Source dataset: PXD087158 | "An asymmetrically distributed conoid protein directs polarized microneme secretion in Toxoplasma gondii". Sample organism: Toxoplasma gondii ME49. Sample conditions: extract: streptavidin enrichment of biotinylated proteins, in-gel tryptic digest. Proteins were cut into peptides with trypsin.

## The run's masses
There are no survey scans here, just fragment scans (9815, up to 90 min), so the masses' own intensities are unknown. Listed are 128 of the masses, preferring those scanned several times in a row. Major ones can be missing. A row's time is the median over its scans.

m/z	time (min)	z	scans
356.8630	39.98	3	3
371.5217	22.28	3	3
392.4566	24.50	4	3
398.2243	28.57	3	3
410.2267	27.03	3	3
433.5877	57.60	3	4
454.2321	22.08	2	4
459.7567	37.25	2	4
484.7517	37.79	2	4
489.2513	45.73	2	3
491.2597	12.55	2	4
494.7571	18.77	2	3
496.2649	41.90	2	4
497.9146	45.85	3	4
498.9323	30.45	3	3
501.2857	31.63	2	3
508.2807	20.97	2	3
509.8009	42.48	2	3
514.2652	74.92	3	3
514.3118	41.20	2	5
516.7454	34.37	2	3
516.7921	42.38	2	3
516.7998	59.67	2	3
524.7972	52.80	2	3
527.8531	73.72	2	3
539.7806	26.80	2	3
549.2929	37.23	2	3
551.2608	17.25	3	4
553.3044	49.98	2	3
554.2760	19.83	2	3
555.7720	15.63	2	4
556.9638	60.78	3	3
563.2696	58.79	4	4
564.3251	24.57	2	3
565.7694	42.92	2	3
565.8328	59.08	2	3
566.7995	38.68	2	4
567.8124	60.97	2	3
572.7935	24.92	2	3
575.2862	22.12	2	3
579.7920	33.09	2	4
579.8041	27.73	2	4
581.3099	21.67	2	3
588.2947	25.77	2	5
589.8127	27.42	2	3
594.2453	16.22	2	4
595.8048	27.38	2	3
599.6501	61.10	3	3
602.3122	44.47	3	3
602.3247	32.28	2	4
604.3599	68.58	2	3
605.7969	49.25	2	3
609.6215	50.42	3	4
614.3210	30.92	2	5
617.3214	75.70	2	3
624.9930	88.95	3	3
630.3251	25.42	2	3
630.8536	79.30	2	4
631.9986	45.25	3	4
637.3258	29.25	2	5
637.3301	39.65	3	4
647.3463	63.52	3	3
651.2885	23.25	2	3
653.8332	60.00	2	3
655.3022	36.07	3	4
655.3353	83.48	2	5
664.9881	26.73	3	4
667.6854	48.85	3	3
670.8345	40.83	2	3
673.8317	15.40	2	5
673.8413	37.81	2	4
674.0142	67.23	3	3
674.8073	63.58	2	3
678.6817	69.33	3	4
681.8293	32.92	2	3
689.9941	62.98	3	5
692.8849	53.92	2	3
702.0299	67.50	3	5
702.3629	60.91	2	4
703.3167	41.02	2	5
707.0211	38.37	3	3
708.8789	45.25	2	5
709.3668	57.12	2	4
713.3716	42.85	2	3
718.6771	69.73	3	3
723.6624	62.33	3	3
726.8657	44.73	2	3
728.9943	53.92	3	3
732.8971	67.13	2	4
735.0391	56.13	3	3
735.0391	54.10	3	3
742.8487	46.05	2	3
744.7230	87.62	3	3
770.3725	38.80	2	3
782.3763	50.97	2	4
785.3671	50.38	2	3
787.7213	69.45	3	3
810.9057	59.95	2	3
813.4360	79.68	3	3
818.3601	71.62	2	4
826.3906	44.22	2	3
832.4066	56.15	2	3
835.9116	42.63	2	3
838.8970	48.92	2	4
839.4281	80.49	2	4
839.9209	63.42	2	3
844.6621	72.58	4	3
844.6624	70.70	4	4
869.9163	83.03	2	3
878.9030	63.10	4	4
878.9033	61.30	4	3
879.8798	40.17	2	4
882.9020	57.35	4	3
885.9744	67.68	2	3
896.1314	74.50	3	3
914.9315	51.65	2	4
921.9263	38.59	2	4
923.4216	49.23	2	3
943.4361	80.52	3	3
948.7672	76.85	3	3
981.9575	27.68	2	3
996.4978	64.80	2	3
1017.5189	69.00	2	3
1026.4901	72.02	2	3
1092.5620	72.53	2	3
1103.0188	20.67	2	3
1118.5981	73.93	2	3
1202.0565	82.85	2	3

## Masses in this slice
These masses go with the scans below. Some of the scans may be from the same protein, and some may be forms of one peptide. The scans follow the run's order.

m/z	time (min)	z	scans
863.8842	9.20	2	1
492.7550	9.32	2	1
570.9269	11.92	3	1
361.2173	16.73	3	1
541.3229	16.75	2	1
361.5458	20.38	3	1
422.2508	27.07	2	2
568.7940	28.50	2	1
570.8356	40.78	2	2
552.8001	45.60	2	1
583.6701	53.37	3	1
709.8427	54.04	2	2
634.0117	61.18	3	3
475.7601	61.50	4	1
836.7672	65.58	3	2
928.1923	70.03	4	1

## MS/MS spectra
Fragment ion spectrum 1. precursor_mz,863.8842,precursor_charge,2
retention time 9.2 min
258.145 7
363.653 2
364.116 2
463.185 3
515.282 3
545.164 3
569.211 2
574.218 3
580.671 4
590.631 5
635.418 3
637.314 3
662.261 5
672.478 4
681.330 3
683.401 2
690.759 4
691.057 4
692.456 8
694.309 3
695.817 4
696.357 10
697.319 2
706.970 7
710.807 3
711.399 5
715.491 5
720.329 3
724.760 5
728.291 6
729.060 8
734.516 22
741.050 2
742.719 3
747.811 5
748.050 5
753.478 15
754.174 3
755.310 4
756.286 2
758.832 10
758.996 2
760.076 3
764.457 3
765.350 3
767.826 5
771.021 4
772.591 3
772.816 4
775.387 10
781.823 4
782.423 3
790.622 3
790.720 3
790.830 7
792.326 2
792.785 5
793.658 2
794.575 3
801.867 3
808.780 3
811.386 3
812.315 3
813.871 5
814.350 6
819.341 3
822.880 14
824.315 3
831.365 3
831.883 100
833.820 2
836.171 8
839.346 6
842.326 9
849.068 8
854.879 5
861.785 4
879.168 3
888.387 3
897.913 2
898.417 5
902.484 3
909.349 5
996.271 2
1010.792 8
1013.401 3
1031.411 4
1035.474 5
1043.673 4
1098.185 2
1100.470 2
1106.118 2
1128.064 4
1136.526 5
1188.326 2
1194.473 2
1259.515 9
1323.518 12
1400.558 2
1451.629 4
Peptide matches:
#1 VSM[Oxidation]EQTHSDYEKEK	99%
Source protein: Heat shock protein HSP60 (HSP60, A0A125YNH2)
Assigned peaks:
| m/z | ion |
|---|---|
| 258.145 | y2-H2O |
| 463.185 | b4 |
| 515.282 | y4-H2O |
| 574.218 | b5-NH3 |
| 662.261 | b11 2+ |
| 696.357 | y5 |
| 697.319 | y11 2+ |
| 765.350 | b7-CH4SO |
| 781.823 | b13-H2O 2+ |
| 790.830 | b13 2+ |
| 811.386 | y6 |
| 814.350 | y13 2+ |
| 831.883 | parent-CH4SO 2+ |
| 854.879 | parent-H2O 2+ |
| 898.417 | y7 |
| 1013.401 | b9-H2O |
| 1031.411 | b9 |
| 1035.474 | y8 |
| 1136.526 | y9 |
| 1194.473 | b10 |
| 1259.515 | b11-CH4SO |
| 1323.518 | b11 |

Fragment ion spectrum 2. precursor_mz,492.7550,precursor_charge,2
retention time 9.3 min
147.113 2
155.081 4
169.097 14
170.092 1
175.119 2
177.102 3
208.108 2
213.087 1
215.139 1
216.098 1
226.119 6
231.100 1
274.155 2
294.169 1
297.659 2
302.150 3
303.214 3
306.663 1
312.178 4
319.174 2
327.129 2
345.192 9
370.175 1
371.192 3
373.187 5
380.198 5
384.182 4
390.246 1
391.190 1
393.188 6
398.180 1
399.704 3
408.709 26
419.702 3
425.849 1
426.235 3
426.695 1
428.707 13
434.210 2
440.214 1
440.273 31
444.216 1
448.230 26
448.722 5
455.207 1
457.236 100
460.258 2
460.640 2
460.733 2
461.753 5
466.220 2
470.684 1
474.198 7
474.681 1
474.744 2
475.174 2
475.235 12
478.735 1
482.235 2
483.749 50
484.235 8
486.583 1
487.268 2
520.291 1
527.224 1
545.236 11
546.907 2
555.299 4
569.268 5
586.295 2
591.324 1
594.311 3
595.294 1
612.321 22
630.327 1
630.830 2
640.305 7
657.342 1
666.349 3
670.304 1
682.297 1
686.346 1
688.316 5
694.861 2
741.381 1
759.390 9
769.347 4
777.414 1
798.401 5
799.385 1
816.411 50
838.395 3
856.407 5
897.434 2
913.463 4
Peptide matches:
#1 APGFGDHRK	99%
Source protein: Heat shock protein HSP60 (HSP60, A0A125YNH2)
Assigned peaks:
| m/z | ion |
|---|---|
| 147.113 | y1 |
| 155.081 | PG internal |
| 169.097 | b2 |
| 208.108 | b3-H2O |
| 226.119 | b3 |
| 294.169 | HR internal |
| 297.659 | y5-H2O 2+ |
| 302.150 | PGF internal |
| 303.214 | y2 |
| 306.663 | y5 2+ |
| 345.192 | a4 |
| 371.192 | y6-H2O 2+ |
| 373.187 | b4 |
| 380.198 | y6 2+ |
| 399.704 | y7-H2O 2+ |
| 408.709 | y7 2+ |
| 419.702 | b8 2+ |
| 440.273 | y3 |
| 448.230 | y8-H2O 2+ |
| 448.722 | y8-NH3 2+ |
| 457.236 | y8 2+ |
| 474.198 | PGFGD internal |
| 483.749 | parent-H2O 2+ |
| 527.224 | b6-H2O |
| 545.236 | b6 |
| 555.299 | y4 |
| 594.311 | y5-H2O |
| 595.294 | y5-NH3 |
| 612.321 | y5 |
| 682.297 | b7 |
| 741.381 | y6-H2O |
| 759.390 | y6 |
| 798.401 | y7-H2O |
| 799.385 | y7-NH3 |
| 816.411 | y7 |
| 838.395 | b8 |
| 913.463 | y8 |

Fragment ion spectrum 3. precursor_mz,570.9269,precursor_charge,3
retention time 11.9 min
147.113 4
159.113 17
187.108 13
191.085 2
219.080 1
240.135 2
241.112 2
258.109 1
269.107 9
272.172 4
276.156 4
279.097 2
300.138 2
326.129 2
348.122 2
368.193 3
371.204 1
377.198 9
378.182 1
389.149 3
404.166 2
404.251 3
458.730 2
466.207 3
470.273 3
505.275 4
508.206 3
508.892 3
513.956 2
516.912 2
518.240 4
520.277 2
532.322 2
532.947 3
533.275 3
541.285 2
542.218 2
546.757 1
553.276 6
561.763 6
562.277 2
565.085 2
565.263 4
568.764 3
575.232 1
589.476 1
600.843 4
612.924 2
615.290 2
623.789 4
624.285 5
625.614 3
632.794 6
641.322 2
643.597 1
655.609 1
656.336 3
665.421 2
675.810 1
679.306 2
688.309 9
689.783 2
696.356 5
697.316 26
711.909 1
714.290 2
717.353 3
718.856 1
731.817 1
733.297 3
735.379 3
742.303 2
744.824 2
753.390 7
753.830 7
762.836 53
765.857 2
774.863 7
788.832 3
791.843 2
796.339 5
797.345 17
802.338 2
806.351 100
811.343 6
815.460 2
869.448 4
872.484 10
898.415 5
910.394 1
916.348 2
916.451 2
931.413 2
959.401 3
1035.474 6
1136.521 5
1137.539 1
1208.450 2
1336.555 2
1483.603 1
Against scan 1, this peptide measures about 15.99 Da lighter. Shared peaks include scan 1's y5, y7, y8, y9 and y11 2+. Moved by the same mass, divided by the ion's charge: scan 1's y13 2+ to 806.351.
Peptide matches:
#1 VSMEQTHSDYEKEK	99%
Source protein: Heat shock protein HSP60 (HSP60, A0A125YNH2)
Assigned peaks:
| m/z | ion |
|---|---|
| 147.113 | y1 |
| 159.113 | a2 |
| 187.108 | b2 |
| 191.085 | SM-CO internal |
| 219.080 | SM internal |
| 258.109 | EQ internal |
| 276.156 | y2 |
| 279.097 | DY internal |
| 300.138 | b3-H2O |
| 348.122 | SME internal |
| 389.149 | MEQ internal |
| 404.251 | y3 |
| 508.206 | b9 2+ |
| 508.892 | y12 3+ |
| 518.240 | y8 2+ |
| 568.764 | y9 2+ |
| 623.789 | y10-H2O 2+ |
| 624.285 | y10-NH3 2+ |
| 632.794 | y10 2+ |
| 688.309 | y11-H2O 2+ |
| 696.356 | y5 |
| 697.316 | y11 2+ |
| 753.830 | y12-H2O 2+ |
| 762.836 | y12 2+ |
| 797.345 | y13-H2O 2+ |
| 806.351 | y13 2+ |
| 898.415 | y7 |
| 1035.474 | y8 |
| 1136.521 | y9 |

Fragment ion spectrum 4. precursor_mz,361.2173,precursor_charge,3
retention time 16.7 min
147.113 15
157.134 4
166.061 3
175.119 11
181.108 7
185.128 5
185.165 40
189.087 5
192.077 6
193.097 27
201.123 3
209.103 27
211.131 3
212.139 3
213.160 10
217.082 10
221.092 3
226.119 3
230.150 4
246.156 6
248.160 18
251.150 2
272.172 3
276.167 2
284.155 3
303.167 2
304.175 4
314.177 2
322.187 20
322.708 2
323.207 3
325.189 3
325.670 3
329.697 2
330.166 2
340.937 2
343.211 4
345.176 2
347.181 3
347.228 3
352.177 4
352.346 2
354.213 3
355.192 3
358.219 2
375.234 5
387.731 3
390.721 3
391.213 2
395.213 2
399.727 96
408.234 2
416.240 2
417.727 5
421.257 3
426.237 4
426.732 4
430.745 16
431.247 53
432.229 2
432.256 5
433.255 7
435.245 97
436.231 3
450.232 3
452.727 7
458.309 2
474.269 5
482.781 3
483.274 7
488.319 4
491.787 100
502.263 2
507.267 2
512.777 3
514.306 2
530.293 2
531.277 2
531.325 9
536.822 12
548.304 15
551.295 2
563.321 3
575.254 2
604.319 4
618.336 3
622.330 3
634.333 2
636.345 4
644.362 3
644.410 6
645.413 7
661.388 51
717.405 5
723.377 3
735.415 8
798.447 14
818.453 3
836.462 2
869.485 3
Peptide matches:
#1 VLAHLNSVTK	99%
Source protein: Heat shock protein HSP60 (HSP60, A0A125YNH2)
Assigned peaks:
| m/z | ion |
|---|---|
| 147.113 | y1 |
| 157.134 | LA-CO internal |
| 181.108 | AH-CO internal |
| 185.128 | LA internal |
| 185.165 | a2 |
| 201.123 | VT internal |
| 209.103 | AH internal |
| 211.131 | b4 2+ |
| 213.160 | b2 |
| 230.150 | y2-H2O |
| 248.160 | y2 |
| 251.150 | HL internal |
| 322.187 | LAH internal |
| 347.228 | y3 |
| 390.721 | y7-H2O 2+ |
| 391.213 | y7-NH3 2+ |
| 399.727 | y7 2+ |
| 421.257 | b4 |
| 426.237 | y8-H2O 2+ |
| 426.732 | y8-NH3 2+ |
| 435.245 | y8 2+ |
| 436.231 | AHLN internal |
| 482.781 | y9-H2O 2+ |
| 483.274 | y9-NH3 2+ |
| 491.787 | y9 2+ |
| 530.293 | y5-H2O |
| 531.277 | y5-NH3 |
| 548.304 | y5 |
| 644.362 | y6-NH3 |
| 661.388 | y6 |
| 717.405 | b7-H2O |
| 735.415 | b7 |
| 798.447 | y7 |
| 869.485 | y8 |

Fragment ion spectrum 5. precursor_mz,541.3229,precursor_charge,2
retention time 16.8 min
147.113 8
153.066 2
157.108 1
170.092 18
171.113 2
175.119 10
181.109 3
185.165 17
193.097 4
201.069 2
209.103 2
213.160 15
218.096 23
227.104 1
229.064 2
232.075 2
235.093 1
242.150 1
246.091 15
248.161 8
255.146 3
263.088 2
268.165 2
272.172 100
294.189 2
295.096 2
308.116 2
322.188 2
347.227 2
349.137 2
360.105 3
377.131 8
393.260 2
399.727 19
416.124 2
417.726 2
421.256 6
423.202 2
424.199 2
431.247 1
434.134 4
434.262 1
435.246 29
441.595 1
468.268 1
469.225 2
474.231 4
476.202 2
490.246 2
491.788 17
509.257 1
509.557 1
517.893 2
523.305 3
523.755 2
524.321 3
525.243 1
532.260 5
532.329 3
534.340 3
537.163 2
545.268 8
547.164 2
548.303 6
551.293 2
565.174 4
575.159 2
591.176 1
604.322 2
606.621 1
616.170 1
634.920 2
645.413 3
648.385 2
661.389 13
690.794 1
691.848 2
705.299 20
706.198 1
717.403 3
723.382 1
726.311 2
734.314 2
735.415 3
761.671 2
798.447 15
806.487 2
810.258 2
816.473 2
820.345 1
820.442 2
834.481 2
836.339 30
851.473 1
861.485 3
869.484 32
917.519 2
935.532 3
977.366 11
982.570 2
Same neutral mass as scan 4, at another charge and at about the same time. Recurring here: scan 4's y3, y5, y6, y7, y7 2+, y8, y8 2+ and y9 2+.
Peptide matches:
#1 VLAHLNSVTK	99%
Source protein: Heat shock protein HSP60 (HSP60, A0A125YNH2)
Assigned peaks:
| m/z | ion |
|---|---|
| 147.113 | y1 |
| 185.165 | a2 |
| 213.160 | b2 |
| 248.161 | y2 |
| 322.188 | LAH internal |
| 347.227 | y3 |
| 393.260 | a4 |
| 399.727 | y7 2+ |
| 421.256 | b4 |
| 434.262 | y4 |
| 435.246 | y8 2+ |
| 468.268 | b9 2+ |
| 491.788 | y9 2+ |
| 534.340 | b5 |
| 548.303 | y5 |
| 648.385 | b6 |
| 661.389 | y6 |
| 717.403 | b7-H2O |
| 735.415 | b7 |
| 798.447 | y7 |
| 806.487 | a8 |
| 816.473 | b8-H2O |
| 834.481 | b8 |
| 851.473 | y8-H2O |
| 869.484 | y8 |
| 917.519 | b9-H2O |
| 935.532 | b9 |
| 982.570 | y9 |

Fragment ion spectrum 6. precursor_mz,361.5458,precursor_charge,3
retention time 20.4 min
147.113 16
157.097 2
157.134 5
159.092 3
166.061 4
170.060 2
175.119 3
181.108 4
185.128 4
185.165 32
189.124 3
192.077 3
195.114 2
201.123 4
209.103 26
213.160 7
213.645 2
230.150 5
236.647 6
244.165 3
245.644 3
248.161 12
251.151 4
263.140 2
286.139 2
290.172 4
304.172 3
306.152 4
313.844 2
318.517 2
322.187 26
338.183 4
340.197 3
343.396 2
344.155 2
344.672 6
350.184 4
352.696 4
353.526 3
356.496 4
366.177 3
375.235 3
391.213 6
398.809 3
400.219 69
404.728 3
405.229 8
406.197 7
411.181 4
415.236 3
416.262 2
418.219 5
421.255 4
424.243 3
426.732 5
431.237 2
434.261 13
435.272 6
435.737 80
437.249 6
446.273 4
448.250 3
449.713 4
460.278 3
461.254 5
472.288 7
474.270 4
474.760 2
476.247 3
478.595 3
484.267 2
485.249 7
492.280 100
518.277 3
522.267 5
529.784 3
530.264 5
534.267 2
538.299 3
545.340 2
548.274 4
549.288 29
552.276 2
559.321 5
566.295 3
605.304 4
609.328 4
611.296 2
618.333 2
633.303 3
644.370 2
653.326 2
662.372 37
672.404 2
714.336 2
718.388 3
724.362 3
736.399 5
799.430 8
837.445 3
Relative to scan 5, the neutral mass is about 0.98 Da heavier. The peaks in common include scan 5's b2, b4, y1, y2 and y4. Moved by the same mass, divided by the ion's charge: that scan's b7 to 736.399, y5 to 549.288, y6 to 662.372, y7 to 799.430, y7 2+ to 400.219.
Peptide matches:
#1 VLAHLN[Deamidated]SVTK	99%
Source protein: Heat shock protein HSP60 (HSP60, A0A125YNH2)
Assigned peaks:
| m/z | ion |
|---|---|
| 147.113 | y1 |
| 157.134 | LA-CO internal |
| 181.108 | AH-CO internal |
| 185.128 | LA internal |
| 185.165 | a2 |
| 201.123 | VT internal |
| 209.103 | AH internal |
| 213.160 | b2 |
| 230.150 | y2-H2O |
| 248.161 | y2 |
| 251.151 | HL internal |
| 322.187 | LAH internal |
| 366.177 | HLN[Deamidated] internal |
| 391.213 | y7-H2O 2+ |
| 400.219 | y7 2+ |
| 421.255 | b4 |
| 426.732 | y8-H2O 2+ |
| 434.261 | y4 |
| 435.272 | LAHL internal |
| 435.737 | y8 2+ |
| 492.280 | y9 2+ |
| 549.288 | y5 |
| 662.372 | y6 |
| 718.388 | b7-H2O |
| 736.399 | b7 |
| 799.430 | y7 |

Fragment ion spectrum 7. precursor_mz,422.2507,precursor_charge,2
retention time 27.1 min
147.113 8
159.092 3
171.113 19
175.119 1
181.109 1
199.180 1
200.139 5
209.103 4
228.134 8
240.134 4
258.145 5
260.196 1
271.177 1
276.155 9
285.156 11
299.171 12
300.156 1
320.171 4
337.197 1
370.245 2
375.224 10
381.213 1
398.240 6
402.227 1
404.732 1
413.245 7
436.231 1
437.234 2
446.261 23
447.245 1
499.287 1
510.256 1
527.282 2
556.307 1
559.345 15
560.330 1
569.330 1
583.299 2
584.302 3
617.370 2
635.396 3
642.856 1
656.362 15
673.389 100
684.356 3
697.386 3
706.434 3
Peptide matches:
#1 GINLAVEK	99%
Source protein: Heat shock protein HSP60 (HSP60, A0A125YNH2)
Assigned peaks:
| m/z | ion |
|---|---|
| 147.113 | y1 |
| 171.113 | b2 |
| 200.139 | IN-CO internal |
| 228.134 | IN internal |
| 258.145 | y2-H2O |
| 276.155 | y2 |
| 285.156 | b3 |
| 299.171 | NLA internal |
| 300.156 | AVE internal |
| 337.197 | y6 2+ |
| 370.245 | a4 |
| 375.224 | y3 |
| 381.213 | b4-NH3 |
| 398.240 | b4 |
| 413.245 | parent-H2O 2+ |
| 446.261 | y4 |
| 559.345 | y5 |
| 656.362 | y6-NH3 |
| 673.389 | y6 |
| 697.386 | b7 |

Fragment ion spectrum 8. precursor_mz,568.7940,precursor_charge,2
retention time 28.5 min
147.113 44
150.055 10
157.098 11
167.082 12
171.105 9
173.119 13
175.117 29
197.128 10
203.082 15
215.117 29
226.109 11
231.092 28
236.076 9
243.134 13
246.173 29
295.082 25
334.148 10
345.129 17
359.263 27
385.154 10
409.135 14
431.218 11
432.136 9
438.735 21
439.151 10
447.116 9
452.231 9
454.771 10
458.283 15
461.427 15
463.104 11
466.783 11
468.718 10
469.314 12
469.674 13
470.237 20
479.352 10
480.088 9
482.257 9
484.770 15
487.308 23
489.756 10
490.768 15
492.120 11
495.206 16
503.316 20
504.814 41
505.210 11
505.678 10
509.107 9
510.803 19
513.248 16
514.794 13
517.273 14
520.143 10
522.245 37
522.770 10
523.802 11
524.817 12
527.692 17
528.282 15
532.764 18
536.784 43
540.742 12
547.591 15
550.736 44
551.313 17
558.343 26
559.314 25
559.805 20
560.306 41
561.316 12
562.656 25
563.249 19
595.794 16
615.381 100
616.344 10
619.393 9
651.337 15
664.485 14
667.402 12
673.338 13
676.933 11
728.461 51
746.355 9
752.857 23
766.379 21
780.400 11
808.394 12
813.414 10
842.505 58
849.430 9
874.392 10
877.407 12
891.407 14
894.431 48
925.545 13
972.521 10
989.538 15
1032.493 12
Peptide matches:
#1 M[Oxidation]M[Oxidation]NLGAQLVK	99%
Source protein: Heat shock protein HSP60 (HSP60, A0A125YNH2)
Assigned peaks:
| m/z | ion |
|---|---|
| 147.113 | y1 |
| 295.082 | b2 |
| 359.263 | y3 |
| 469.314 | y4-H2O |
| 615.381 | y6 |
| 728.461 | y7 |
| 842.505 | y8 |
| 874.392 | b8-NH3 |
| 891.407 | b8 |
| 925.545 | y9-CH4SO |
| 972.521 | y9-NH3 |
| 989.538 | y9 |

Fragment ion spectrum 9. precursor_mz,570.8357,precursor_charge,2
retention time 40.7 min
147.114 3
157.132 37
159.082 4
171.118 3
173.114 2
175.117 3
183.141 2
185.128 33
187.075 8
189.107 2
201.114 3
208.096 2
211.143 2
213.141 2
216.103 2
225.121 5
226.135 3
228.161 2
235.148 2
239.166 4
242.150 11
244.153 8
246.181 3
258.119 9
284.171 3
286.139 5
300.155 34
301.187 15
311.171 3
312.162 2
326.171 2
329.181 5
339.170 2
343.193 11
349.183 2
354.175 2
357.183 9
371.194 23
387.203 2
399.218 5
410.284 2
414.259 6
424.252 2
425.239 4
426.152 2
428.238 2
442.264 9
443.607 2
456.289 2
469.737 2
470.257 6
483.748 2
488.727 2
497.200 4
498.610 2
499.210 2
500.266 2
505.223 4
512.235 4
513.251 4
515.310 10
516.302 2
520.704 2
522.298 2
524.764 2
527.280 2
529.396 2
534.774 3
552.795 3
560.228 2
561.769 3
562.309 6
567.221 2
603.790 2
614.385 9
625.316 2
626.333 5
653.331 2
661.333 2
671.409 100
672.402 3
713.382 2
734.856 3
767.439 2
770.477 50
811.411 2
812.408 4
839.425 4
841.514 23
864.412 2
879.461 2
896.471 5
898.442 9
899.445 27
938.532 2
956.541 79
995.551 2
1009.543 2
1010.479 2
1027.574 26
Peptide matches:
#1 LADAVGVTLGPK	99%
Source protein: Heat shock protein HSP60 (HSP60, A0A125YNH2)
Assigned peaks:
| m/z | ion |
|---|---|
| 147.114 | y1 |
| 157.132 | a2 |
| 185.128 | b2 |
| 286.139 | DAV internal |
| 300.155 | b3 |
| 301.187 | y3 |
| 371.194 | b4 |
| 442.264 | a5 |
| 470.257 | b5 |
| 515.310 | y5 |
| 527.280 | b6 |
| 614.385 | y6 |
| 671.409 | y7 |
| 770.477 | y8 |
| 841.514 | y9 |
| 938.532 | y10-H2O |
| 956.541 | y10 |
| 1027.574 | y11 |

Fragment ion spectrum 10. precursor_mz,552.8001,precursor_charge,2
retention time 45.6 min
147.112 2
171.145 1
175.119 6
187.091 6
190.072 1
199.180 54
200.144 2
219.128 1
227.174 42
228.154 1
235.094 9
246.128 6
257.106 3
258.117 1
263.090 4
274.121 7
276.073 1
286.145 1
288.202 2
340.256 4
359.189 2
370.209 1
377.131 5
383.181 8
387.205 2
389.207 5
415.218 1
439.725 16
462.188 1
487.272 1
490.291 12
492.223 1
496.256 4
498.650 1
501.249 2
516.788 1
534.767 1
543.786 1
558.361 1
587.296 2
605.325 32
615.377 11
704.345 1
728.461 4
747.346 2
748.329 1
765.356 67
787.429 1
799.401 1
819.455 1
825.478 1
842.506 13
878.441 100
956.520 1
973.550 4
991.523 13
Against scan 8, the neutral mass is about 31.99 Da lighter. The peaks in common include scan 8's y1, y6, y7 and y8. Shifted by that mass: that scan's b2 to 263.090.
Peptide matches:
#1 MMNLGAQLVK	90%
Source protein: Heat shock protein HSP60 (HSP60, A0A125YNH2)
Assigned peaks:
| m/z | ion |
|---|---|
| 147.112 | y1 |
| 235.094 | a2 |
| 263.090 | b2 |
| 377.131 | b3 |
| 487.272 | y9 2+ |
| 543.786 | parent-H2O 2+ |
| 558.361 | y5 |
| 615.377 | y6 |
| 728.461 | y7 |
| 825.478 | y8-NH3 |
| 842.506 | y8 |
| 956.520 | y9-NH3 |
| 973.550 | y9 |
Apparently also in the isolation window: LLLC[Carbamidomethyl]DTTLR, 2+, precursor 552.81. Ions: y1 175.119, b2 227.174, y2 288.202, b3 340.256, y5 605.325, y6 765.356, y7 878.441, y8 991.523

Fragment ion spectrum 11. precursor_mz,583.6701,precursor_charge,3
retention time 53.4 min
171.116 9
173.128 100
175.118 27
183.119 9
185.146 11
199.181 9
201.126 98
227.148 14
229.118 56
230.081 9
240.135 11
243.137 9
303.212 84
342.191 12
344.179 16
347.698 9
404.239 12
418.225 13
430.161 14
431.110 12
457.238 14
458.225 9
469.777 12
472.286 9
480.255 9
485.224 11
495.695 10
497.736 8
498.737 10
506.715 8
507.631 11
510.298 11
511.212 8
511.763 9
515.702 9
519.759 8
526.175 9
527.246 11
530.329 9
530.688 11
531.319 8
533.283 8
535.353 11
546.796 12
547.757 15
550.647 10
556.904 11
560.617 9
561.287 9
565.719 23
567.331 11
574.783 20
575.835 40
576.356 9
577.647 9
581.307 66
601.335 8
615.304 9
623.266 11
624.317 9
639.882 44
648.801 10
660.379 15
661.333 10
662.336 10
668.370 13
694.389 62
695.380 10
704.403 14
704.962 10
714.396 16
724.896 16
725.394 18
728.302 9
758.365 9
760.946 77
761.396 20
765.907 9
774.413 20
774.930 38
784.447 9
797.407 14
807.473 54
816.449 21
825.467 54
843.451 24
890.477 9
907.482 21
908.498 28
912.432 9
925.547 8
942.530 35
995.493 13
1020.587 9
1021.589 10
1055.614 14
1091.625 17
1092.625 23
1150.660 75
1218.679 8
Peptide matches:
#1 VELEKPFVLLYDKR	99%
Source protein: Heat shock protein HSP60 (HSP60, A0A125YNH2)
Assigned peaks:
| m/z | ion |
|---|---|
| 175.118 | y1 |
| 201.126 | a2 |
| 229.118 | b2 |
| 303.212 | y2 |
| 347.698 | y5 2+ |
| 404.239 | y6 2+ |
| 507.631 | y12 3+ |
| 550.647 | y13 3+ |
| 575.835 | y9 2+ |
| 581.307 | y4 |
| 639.882 | y10 2+ |
| 694.389 | y5 |
| 704.403 | y11 2+ |
| 760.946 | y12 2+ |
| 807.473 | y6 |
| 825.467 | y13 2+ |
| 942.530 | b8 |
| 1055.614 | b9 |
| 1150.660 | y9 |

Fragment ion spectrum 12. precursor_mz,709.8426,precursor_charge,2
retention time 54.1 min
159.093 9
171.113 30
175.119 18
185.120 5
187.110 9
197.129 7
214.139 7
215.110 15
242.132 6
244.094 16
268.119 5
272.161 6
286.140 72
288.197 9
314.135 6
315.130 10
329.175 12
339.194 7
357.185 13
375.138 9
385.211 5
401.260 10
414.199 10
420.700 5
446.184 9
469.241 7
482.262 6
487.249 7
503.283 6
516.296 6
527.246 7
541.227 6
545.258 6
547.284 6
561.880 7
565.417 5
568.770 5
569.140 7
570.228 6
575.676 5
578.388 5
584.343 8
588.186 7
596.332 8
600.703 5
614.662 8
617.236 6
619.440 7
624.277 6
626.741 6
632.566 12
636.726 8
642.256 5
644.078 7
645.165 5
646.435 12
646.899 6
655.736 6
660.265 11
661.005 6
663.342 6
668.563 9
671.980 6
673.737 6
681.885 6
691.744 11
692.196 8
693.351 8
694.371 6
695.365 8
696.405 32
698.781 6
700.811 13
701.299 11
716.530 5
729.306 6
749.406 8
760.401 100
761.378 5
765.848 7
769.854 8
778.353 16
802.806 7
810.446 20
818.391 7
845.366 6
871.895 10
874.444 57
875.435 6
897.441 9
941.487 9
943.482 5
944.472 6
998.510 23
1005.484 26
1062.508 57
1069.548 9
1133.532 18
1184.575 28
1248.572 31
Peptide matches:
#1 AVDAGMNPM[Oxidation]DLLR	99%
Source protein: Heat shock protein HSP60 (HSP60, A0A125YNH2)
Assigned peaks:
| m/z | ion |
|---|---|
| 171.113 | b2 |
| 175.119 | y1 |
| 244.094 | DAG internal |
| 286.140 | b3 |
| 414.199 | b5 |
| 642.256 | b7-NH3 |
| 696.405 | y6-CH4SO |
| 760.401 | y6 |
| 810.446 | y7-CH4SO |
| 874.444 | y7 |
| 941.487 | y8-CH4SO |
| 998.510 | y9-CH4SO |
| 1005.484 | y8 |
| 1062.508 | y9 |
| 1069.548 | y10-CH4SO |
| 1184.575 | y11-CH4SO |
| 1248.572 | y11 |

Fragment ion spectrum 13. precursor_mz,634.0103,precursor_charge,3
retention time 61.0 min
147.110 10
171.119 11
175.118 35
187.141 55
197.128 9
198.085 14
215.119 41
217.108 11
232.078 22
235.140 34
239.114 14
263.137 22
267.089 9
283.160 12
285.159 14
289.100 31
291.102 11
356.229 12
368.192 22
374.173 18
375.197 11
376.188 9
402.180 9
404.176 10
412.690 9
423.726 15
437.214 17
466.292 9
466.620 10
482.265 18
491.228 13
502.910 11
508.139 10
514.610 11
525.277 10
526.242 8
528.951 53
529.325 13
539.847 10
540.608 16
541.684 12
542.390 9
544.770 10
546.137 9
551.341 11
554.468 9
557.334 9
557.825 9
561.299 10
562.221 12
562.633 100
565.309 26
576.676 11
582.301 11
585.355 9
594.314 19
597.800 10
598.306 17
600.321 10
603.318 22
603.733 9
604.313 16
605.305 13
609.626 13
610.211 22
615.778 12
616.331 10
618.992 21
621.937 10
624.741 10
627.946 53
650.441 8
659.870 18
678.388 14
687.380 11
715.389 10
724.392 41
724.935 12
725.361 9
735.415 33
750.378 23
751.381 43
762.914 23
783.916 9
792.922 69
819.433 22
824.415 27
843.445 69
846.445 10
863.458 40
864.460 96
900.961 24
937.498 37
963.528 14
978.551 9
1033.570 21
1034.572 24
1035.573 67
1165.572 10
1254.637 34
Peptide matches:
#1 TLTHELELVEGLKFDR	99%
Source protein: Heat shock protein HSP60 (HSP60, A0A125YNH2)
Assigned peaks:
| m/z | ion |
|---|---|
| 175.118 | y1 |
| 197.128 | b2-H2O |
| 283.160 | y4 2+ |
| 423.726 | y7-H2O 2+ |
| 437.214 | y3 |
| 482.265 | y8 2+ |
| 528.951 | y13 3+ |
| 562.633 | y14 3+ |
| 565.309 | y4 |
| 659.870 | y11 2+ |
| 678.388 | y5 |
| 715.389 | y12-H2O 2+ |
| 724.392 | y12 2+ |
| 735.415 | y6 |
| 783.916 | y13-H2O 2+ |
| 792.922 | y13 2+ |
| 824.415 | b7 |
| 843.445 | y14 2+ |
| 846.445 | y7-H2O |
| 863.458 | b15 2+ |
| 864.460 | y7 |
| 937.498 | b8 |
| 963.528 | y8 |

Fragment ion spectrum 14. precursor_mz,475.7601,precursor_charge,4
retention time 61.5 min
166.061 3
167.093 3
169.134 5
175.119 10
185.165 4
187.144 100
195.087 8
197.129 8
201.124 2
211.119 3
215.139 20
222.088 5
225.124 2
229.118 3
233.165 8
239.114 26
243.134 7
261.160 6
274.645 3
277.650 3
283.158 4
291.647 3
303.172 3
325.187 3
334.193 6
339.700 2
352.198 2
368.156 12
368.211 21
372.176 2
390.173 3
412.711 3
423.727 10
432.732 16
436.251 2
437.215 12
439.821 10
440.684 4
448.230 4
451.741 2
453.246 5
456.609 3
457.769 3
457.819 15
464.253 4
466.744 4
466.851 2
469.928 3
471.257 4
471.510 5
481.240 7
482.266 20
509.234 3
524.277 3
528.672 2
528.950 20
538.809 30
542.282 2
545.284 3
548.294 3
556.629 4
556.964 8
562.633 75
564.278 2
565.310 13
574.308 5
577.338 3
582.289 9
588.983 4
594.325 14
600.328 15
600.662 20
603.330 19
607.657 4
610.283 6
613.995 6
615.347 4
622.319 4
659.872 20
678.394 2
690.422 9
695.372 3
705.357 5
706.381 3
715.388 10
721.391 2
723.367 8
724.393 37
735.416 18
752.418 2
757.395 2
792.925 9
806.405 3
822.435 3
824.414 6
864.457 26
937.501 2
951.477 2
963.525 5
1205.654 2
The same neutral mass as scan 13, at another charge and at about the same time. Recurring here: scan 13's y7, y8, y8 2+, y11 2+, y12 2+, y13 2+, y13 3+ and y14 3+.
Peptide matches:
#1 TLTHELELVEGLKFDR	99%
Source protein: Heat shock protein HSP60 (HSP60, A0A125YNH2)
Assigned peaks:
| m/z | ion |
|---|---|
| 175.119 | y1 |
| 187.144 | a2 |
| 197.129 | b2-H2O |
| 201.124 | VE-CO internal |
| 211.119 | TH-CO internal |
| 215.139 | b2 |
| 225.124 | EL-H2O internal |
| 229.118 | VE internal |
| 239.114 | TH internal |
| 243.134 | EL internal |
| 274.645 | y4-NH3 2+ |
| 283.158 | y4 2+ |
| 291.647 | b5 2+ |
| 339.700 | y5 2+ |
| 352.198 | LTH internal |
| 368.156 | THE internal |
| 368.211 | y6 2+ |
| 372.176 | ELE internal |
| 412.711 | b7 2+ |
| 423.727 | y7-H2O 2+ |
| 432.732 | y7 2+ |
| 437.215 | y3 |
| 453.246 | b4 |
| 471.257 | parent-H2O 4+ |
| 471.510 | parent-H2O 4+ iso1 |
| 481.240 | LTHE internal |
| 482.266 | y8 2+ |
| 509.234 | HELE internal |
| 528.950 | y13 3+ |
| 538.809 | y9 2+ |
| 562.633 | y14 3+ |
| 564.278 | b5-H2O |
| 565.310 | y4 |
| 574.308 | b10-H2O 2+ |
| 582.289 | b5 |
| 594.325 | y10-H2O 2+ |
| 600.328 | y15 3+ |
| 600.662 | y15 3+ iso1 |
| 603.330 | y10 2+ |
| 659.872 | y11 2+ |
| 678.394 | y5 |
| 695.372 | b6 |
| 715.388 | y12-H2O 2+ |
| 724.393 | y12 2+ |
| 735.416 | y6 |
| 792.925 | y13 2+ |
| 806.405 | b7-H2O |
| 824.414 | b7 |
| 864.457 | y7 |
| 937.501 | b8 |
| 963.525 | y8 |
| 1205.654 | y10 |

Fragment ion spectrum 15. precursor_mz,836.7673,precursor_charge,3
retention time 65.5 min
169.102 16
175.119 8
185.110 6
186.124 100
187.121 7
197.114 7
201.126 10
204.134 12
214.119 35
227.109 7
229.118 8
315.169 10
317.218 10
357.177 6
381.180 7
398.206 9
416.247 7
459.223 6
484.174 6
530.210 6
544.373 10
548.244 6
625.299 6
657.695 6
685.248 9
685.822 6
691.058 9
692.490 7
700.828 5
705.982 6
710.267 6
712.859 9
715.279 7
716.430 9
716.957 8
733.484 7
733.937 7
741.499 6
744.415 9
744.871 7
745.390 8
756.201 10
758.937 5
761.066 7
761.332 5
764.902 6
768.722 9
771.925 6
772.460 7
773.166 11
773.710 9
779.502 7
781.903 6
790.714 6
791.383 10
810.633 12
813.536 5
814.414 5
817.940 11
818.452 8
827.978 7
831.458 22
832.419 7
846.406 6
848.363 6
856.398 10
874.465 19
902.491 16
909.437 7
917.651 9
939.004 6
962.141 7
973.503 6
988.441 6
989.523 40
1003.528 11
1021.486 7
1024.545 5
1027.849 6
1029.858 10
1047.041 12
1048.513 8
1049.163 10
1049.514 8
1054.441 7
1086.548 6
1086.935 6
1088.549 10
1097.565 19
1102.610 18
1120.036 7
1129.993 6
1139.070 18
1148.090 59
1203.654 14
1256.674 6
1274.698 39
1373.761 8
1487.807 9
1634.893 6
Peptide matches:
#1 NVTTSEEIFNVATISAN[Deamidated]GDKVIGK	99%
Source protein: Heat shock protein HSP60 (HSP60, A0A125YNH2)
Assigned peaks:
| m/z | ion |
|---|---|
| 186.124 | a2 |
| 204.134 | y2 |
| 214.119 | b2 |
| 315.169 | b3 |
| 317.218 | y3 |
| 398.206 | b4-H2O |
| 716.430 | y7 |
| 761.332 | b7 |
| 817.940 | y16 2+ |
| 831.458 | y8 |
| 856.398 | b8-H2O |
| 902.491 | y9 |
| 939.004 | y18 2+ |
| 989.523 | y10 |
| 1003.528 | y19 2+ |
| 1021.486 | b9 |
| 1047.041 | y20 2+ |
| 1088.549 | y21-H2O 2+ |
| 1097.565 | y21 2+ |
| 1102.610 | y11 |
| 1148.090 | y22 2+ |
| 1203.654 | y12 |
| 1256.674 | y13-H2O |
| 1274.698 | y13 |
| 1373.761 | y14 |
| 1487.807 | y15 |

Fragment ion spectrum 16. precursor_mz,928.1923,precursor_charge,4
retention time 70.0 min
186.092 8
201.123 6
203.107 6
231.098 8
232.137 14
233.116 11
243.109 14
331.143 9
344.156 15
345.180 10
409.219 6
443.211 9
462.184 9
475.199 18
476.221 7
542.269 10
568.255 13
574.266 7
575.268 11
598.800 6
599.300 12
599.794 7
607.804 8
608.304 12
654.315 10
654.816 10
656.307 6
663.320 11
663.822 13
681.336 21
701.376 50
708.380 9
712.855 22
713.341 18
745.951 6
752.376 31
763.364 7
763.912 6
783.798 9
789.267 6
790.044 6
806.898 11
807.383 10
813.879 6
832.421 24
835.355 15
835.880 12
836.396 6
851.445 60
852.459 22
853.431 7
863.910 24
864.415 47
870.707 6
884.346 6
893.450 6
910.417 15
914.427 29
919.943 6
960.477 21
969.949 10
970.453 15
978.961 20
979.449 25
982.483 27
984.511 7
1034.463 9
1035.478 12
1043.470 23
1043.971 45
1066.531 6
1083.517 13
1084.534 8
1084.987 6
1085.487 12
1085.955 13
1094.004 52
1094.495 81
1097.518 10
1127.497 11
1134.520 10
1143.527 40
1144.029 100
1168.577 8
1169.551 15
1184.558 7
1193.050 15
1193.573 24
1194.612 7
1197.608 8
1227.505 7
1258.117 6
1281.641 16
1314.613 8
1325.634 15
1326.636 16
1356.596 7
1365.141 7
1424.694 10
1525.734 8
Peptide matches:
#1 AMLHDIAVMTGGQVVTEETGGSLEDAHQMPQMLGR	99%
Source protein: Heat shock protein HSP60 (HSP60, A0A125YNH2)
Assigned peaks:
| m/z | ion |
|---|---|
| 201.123 | VT internal |
| 231.098 | TE internal |
| 232.137 | y2 |
| 243.109 | GGQ internal |
| 344.156 | TGGQ internal |
| 542.269 | b10 2+ |
| 568.255 | b5 |
| 599.300 | b12 2+ |
| 654.315 | b13-H2O 2+ |
| 654.816 | b13-NH3 2+ |
| 663.320 | b13 2+ |
| 663.822 | b13 2+ iso1 |
| 681.336 | b6 |
| 701.376 | y6 |
| 712.855 | b14 2+ |
| 752.376 | b7 |
| 763.364 | y13 2+ |
| 806.898 | y14 2+ |
| 832.421 | y7 |
| 851.445 | b8 |
| 863.910 | y16 2+ |
| 864.415 | y16 2+ iso1 |
| 914.427 | y17 2+ |
| 960.477 | y8 |
| 969.949 | y18-H2O 2+ |
| 970.453 | y18-NH3 2+ |
| 978.961 | y18 2+ |
| 982.483 | b9 |
| 1034.463 | y19-H2O 2+ |
| 1043.470 | y19 2+ |
| 1043.971 | y19 2+ iso1 |
| 1083.517 | b10 |
| 1084.987 | y20-H2O 2+ |
| 1085.487 | y20-NH3 2+ |
| 1094.004 | y20 2+ |
| 1097.518 | y9 |
| 1134.520 | y21-H2O 2+ |
| 1143.527 | y21 2+ |
| 1144.029 | y21 2+ iso1 |
| 1168.577 | y10 |
| 1184.558 | y22-NH3 2+ |
| 1193.050 | y22 2+ |
| 1325.634 | b13 |
| 1326.636 | b13 iso1 |
| 1424.694 | b14 |
| 1525.734 | y13 |
Apparently also in the isolation window: AVC[Carbamidomethyl]MISNSTAIAEVFSR, 2+, precursor 928.46. Ions: b3 331.143, y3 409.219, b4 462.184, b5 575.268, y11 1194.612, y12 1281.641

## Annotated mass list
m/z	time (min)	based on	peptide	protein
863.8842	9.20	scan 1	VSM[Oxidation]EQTHSDYEKEK	HSP60
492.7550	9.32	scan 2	APGFGDHRK	HSP60
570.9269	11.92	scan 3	VSMEQTHSDYEKEK	HSP60
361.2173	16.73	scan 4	VLAHLNSVTK	HSP60
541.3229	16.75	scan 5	VLAHLNSVTK	HSP60
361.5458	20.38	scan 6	VLAHLN[Deamidated]SVTK	HSP60
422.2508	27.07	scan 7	GINLAVEK	HSP60
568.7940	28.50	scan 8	M[Oxidation]M[Oxidation]NLGAQLVK	HSP60
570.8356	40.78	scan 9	LADAVGVTLGPK	HSP60
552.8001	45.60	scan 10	MMNLGAQLVK	HSP60
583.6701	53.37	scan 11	VELEKPFVLLYDKR	HSP60
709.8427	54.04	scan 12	AVDAGMNPM[Oxidation]DLLR	HSP60
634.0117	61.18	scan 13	TLTHELELVEGLKFDR	HSP60
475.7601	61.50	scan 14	TLTHELELVEGLKFDR	HSP60
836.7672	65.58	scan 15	NVTTSEEIFNVATISAN[Deamidated]GDKVIGK	HSP60
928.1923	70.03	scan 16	AMLHDIAVMTGGQVVTEETGGSLEDAHQMPQMLGR	HSP60

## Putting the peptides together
- Scans 1, 2, 3, 4, 5, 6, 7, 8, 9, 10, 11, 12, 13, 14, 15 and 16: 11 peptides of Heat shock protein HSP60 (HSP60, A0A125YNH2). These scans cover residues 45-56, 88-97, 128-182, 204-219, 235-248, 300-343 and 375-388 of its 575 residues.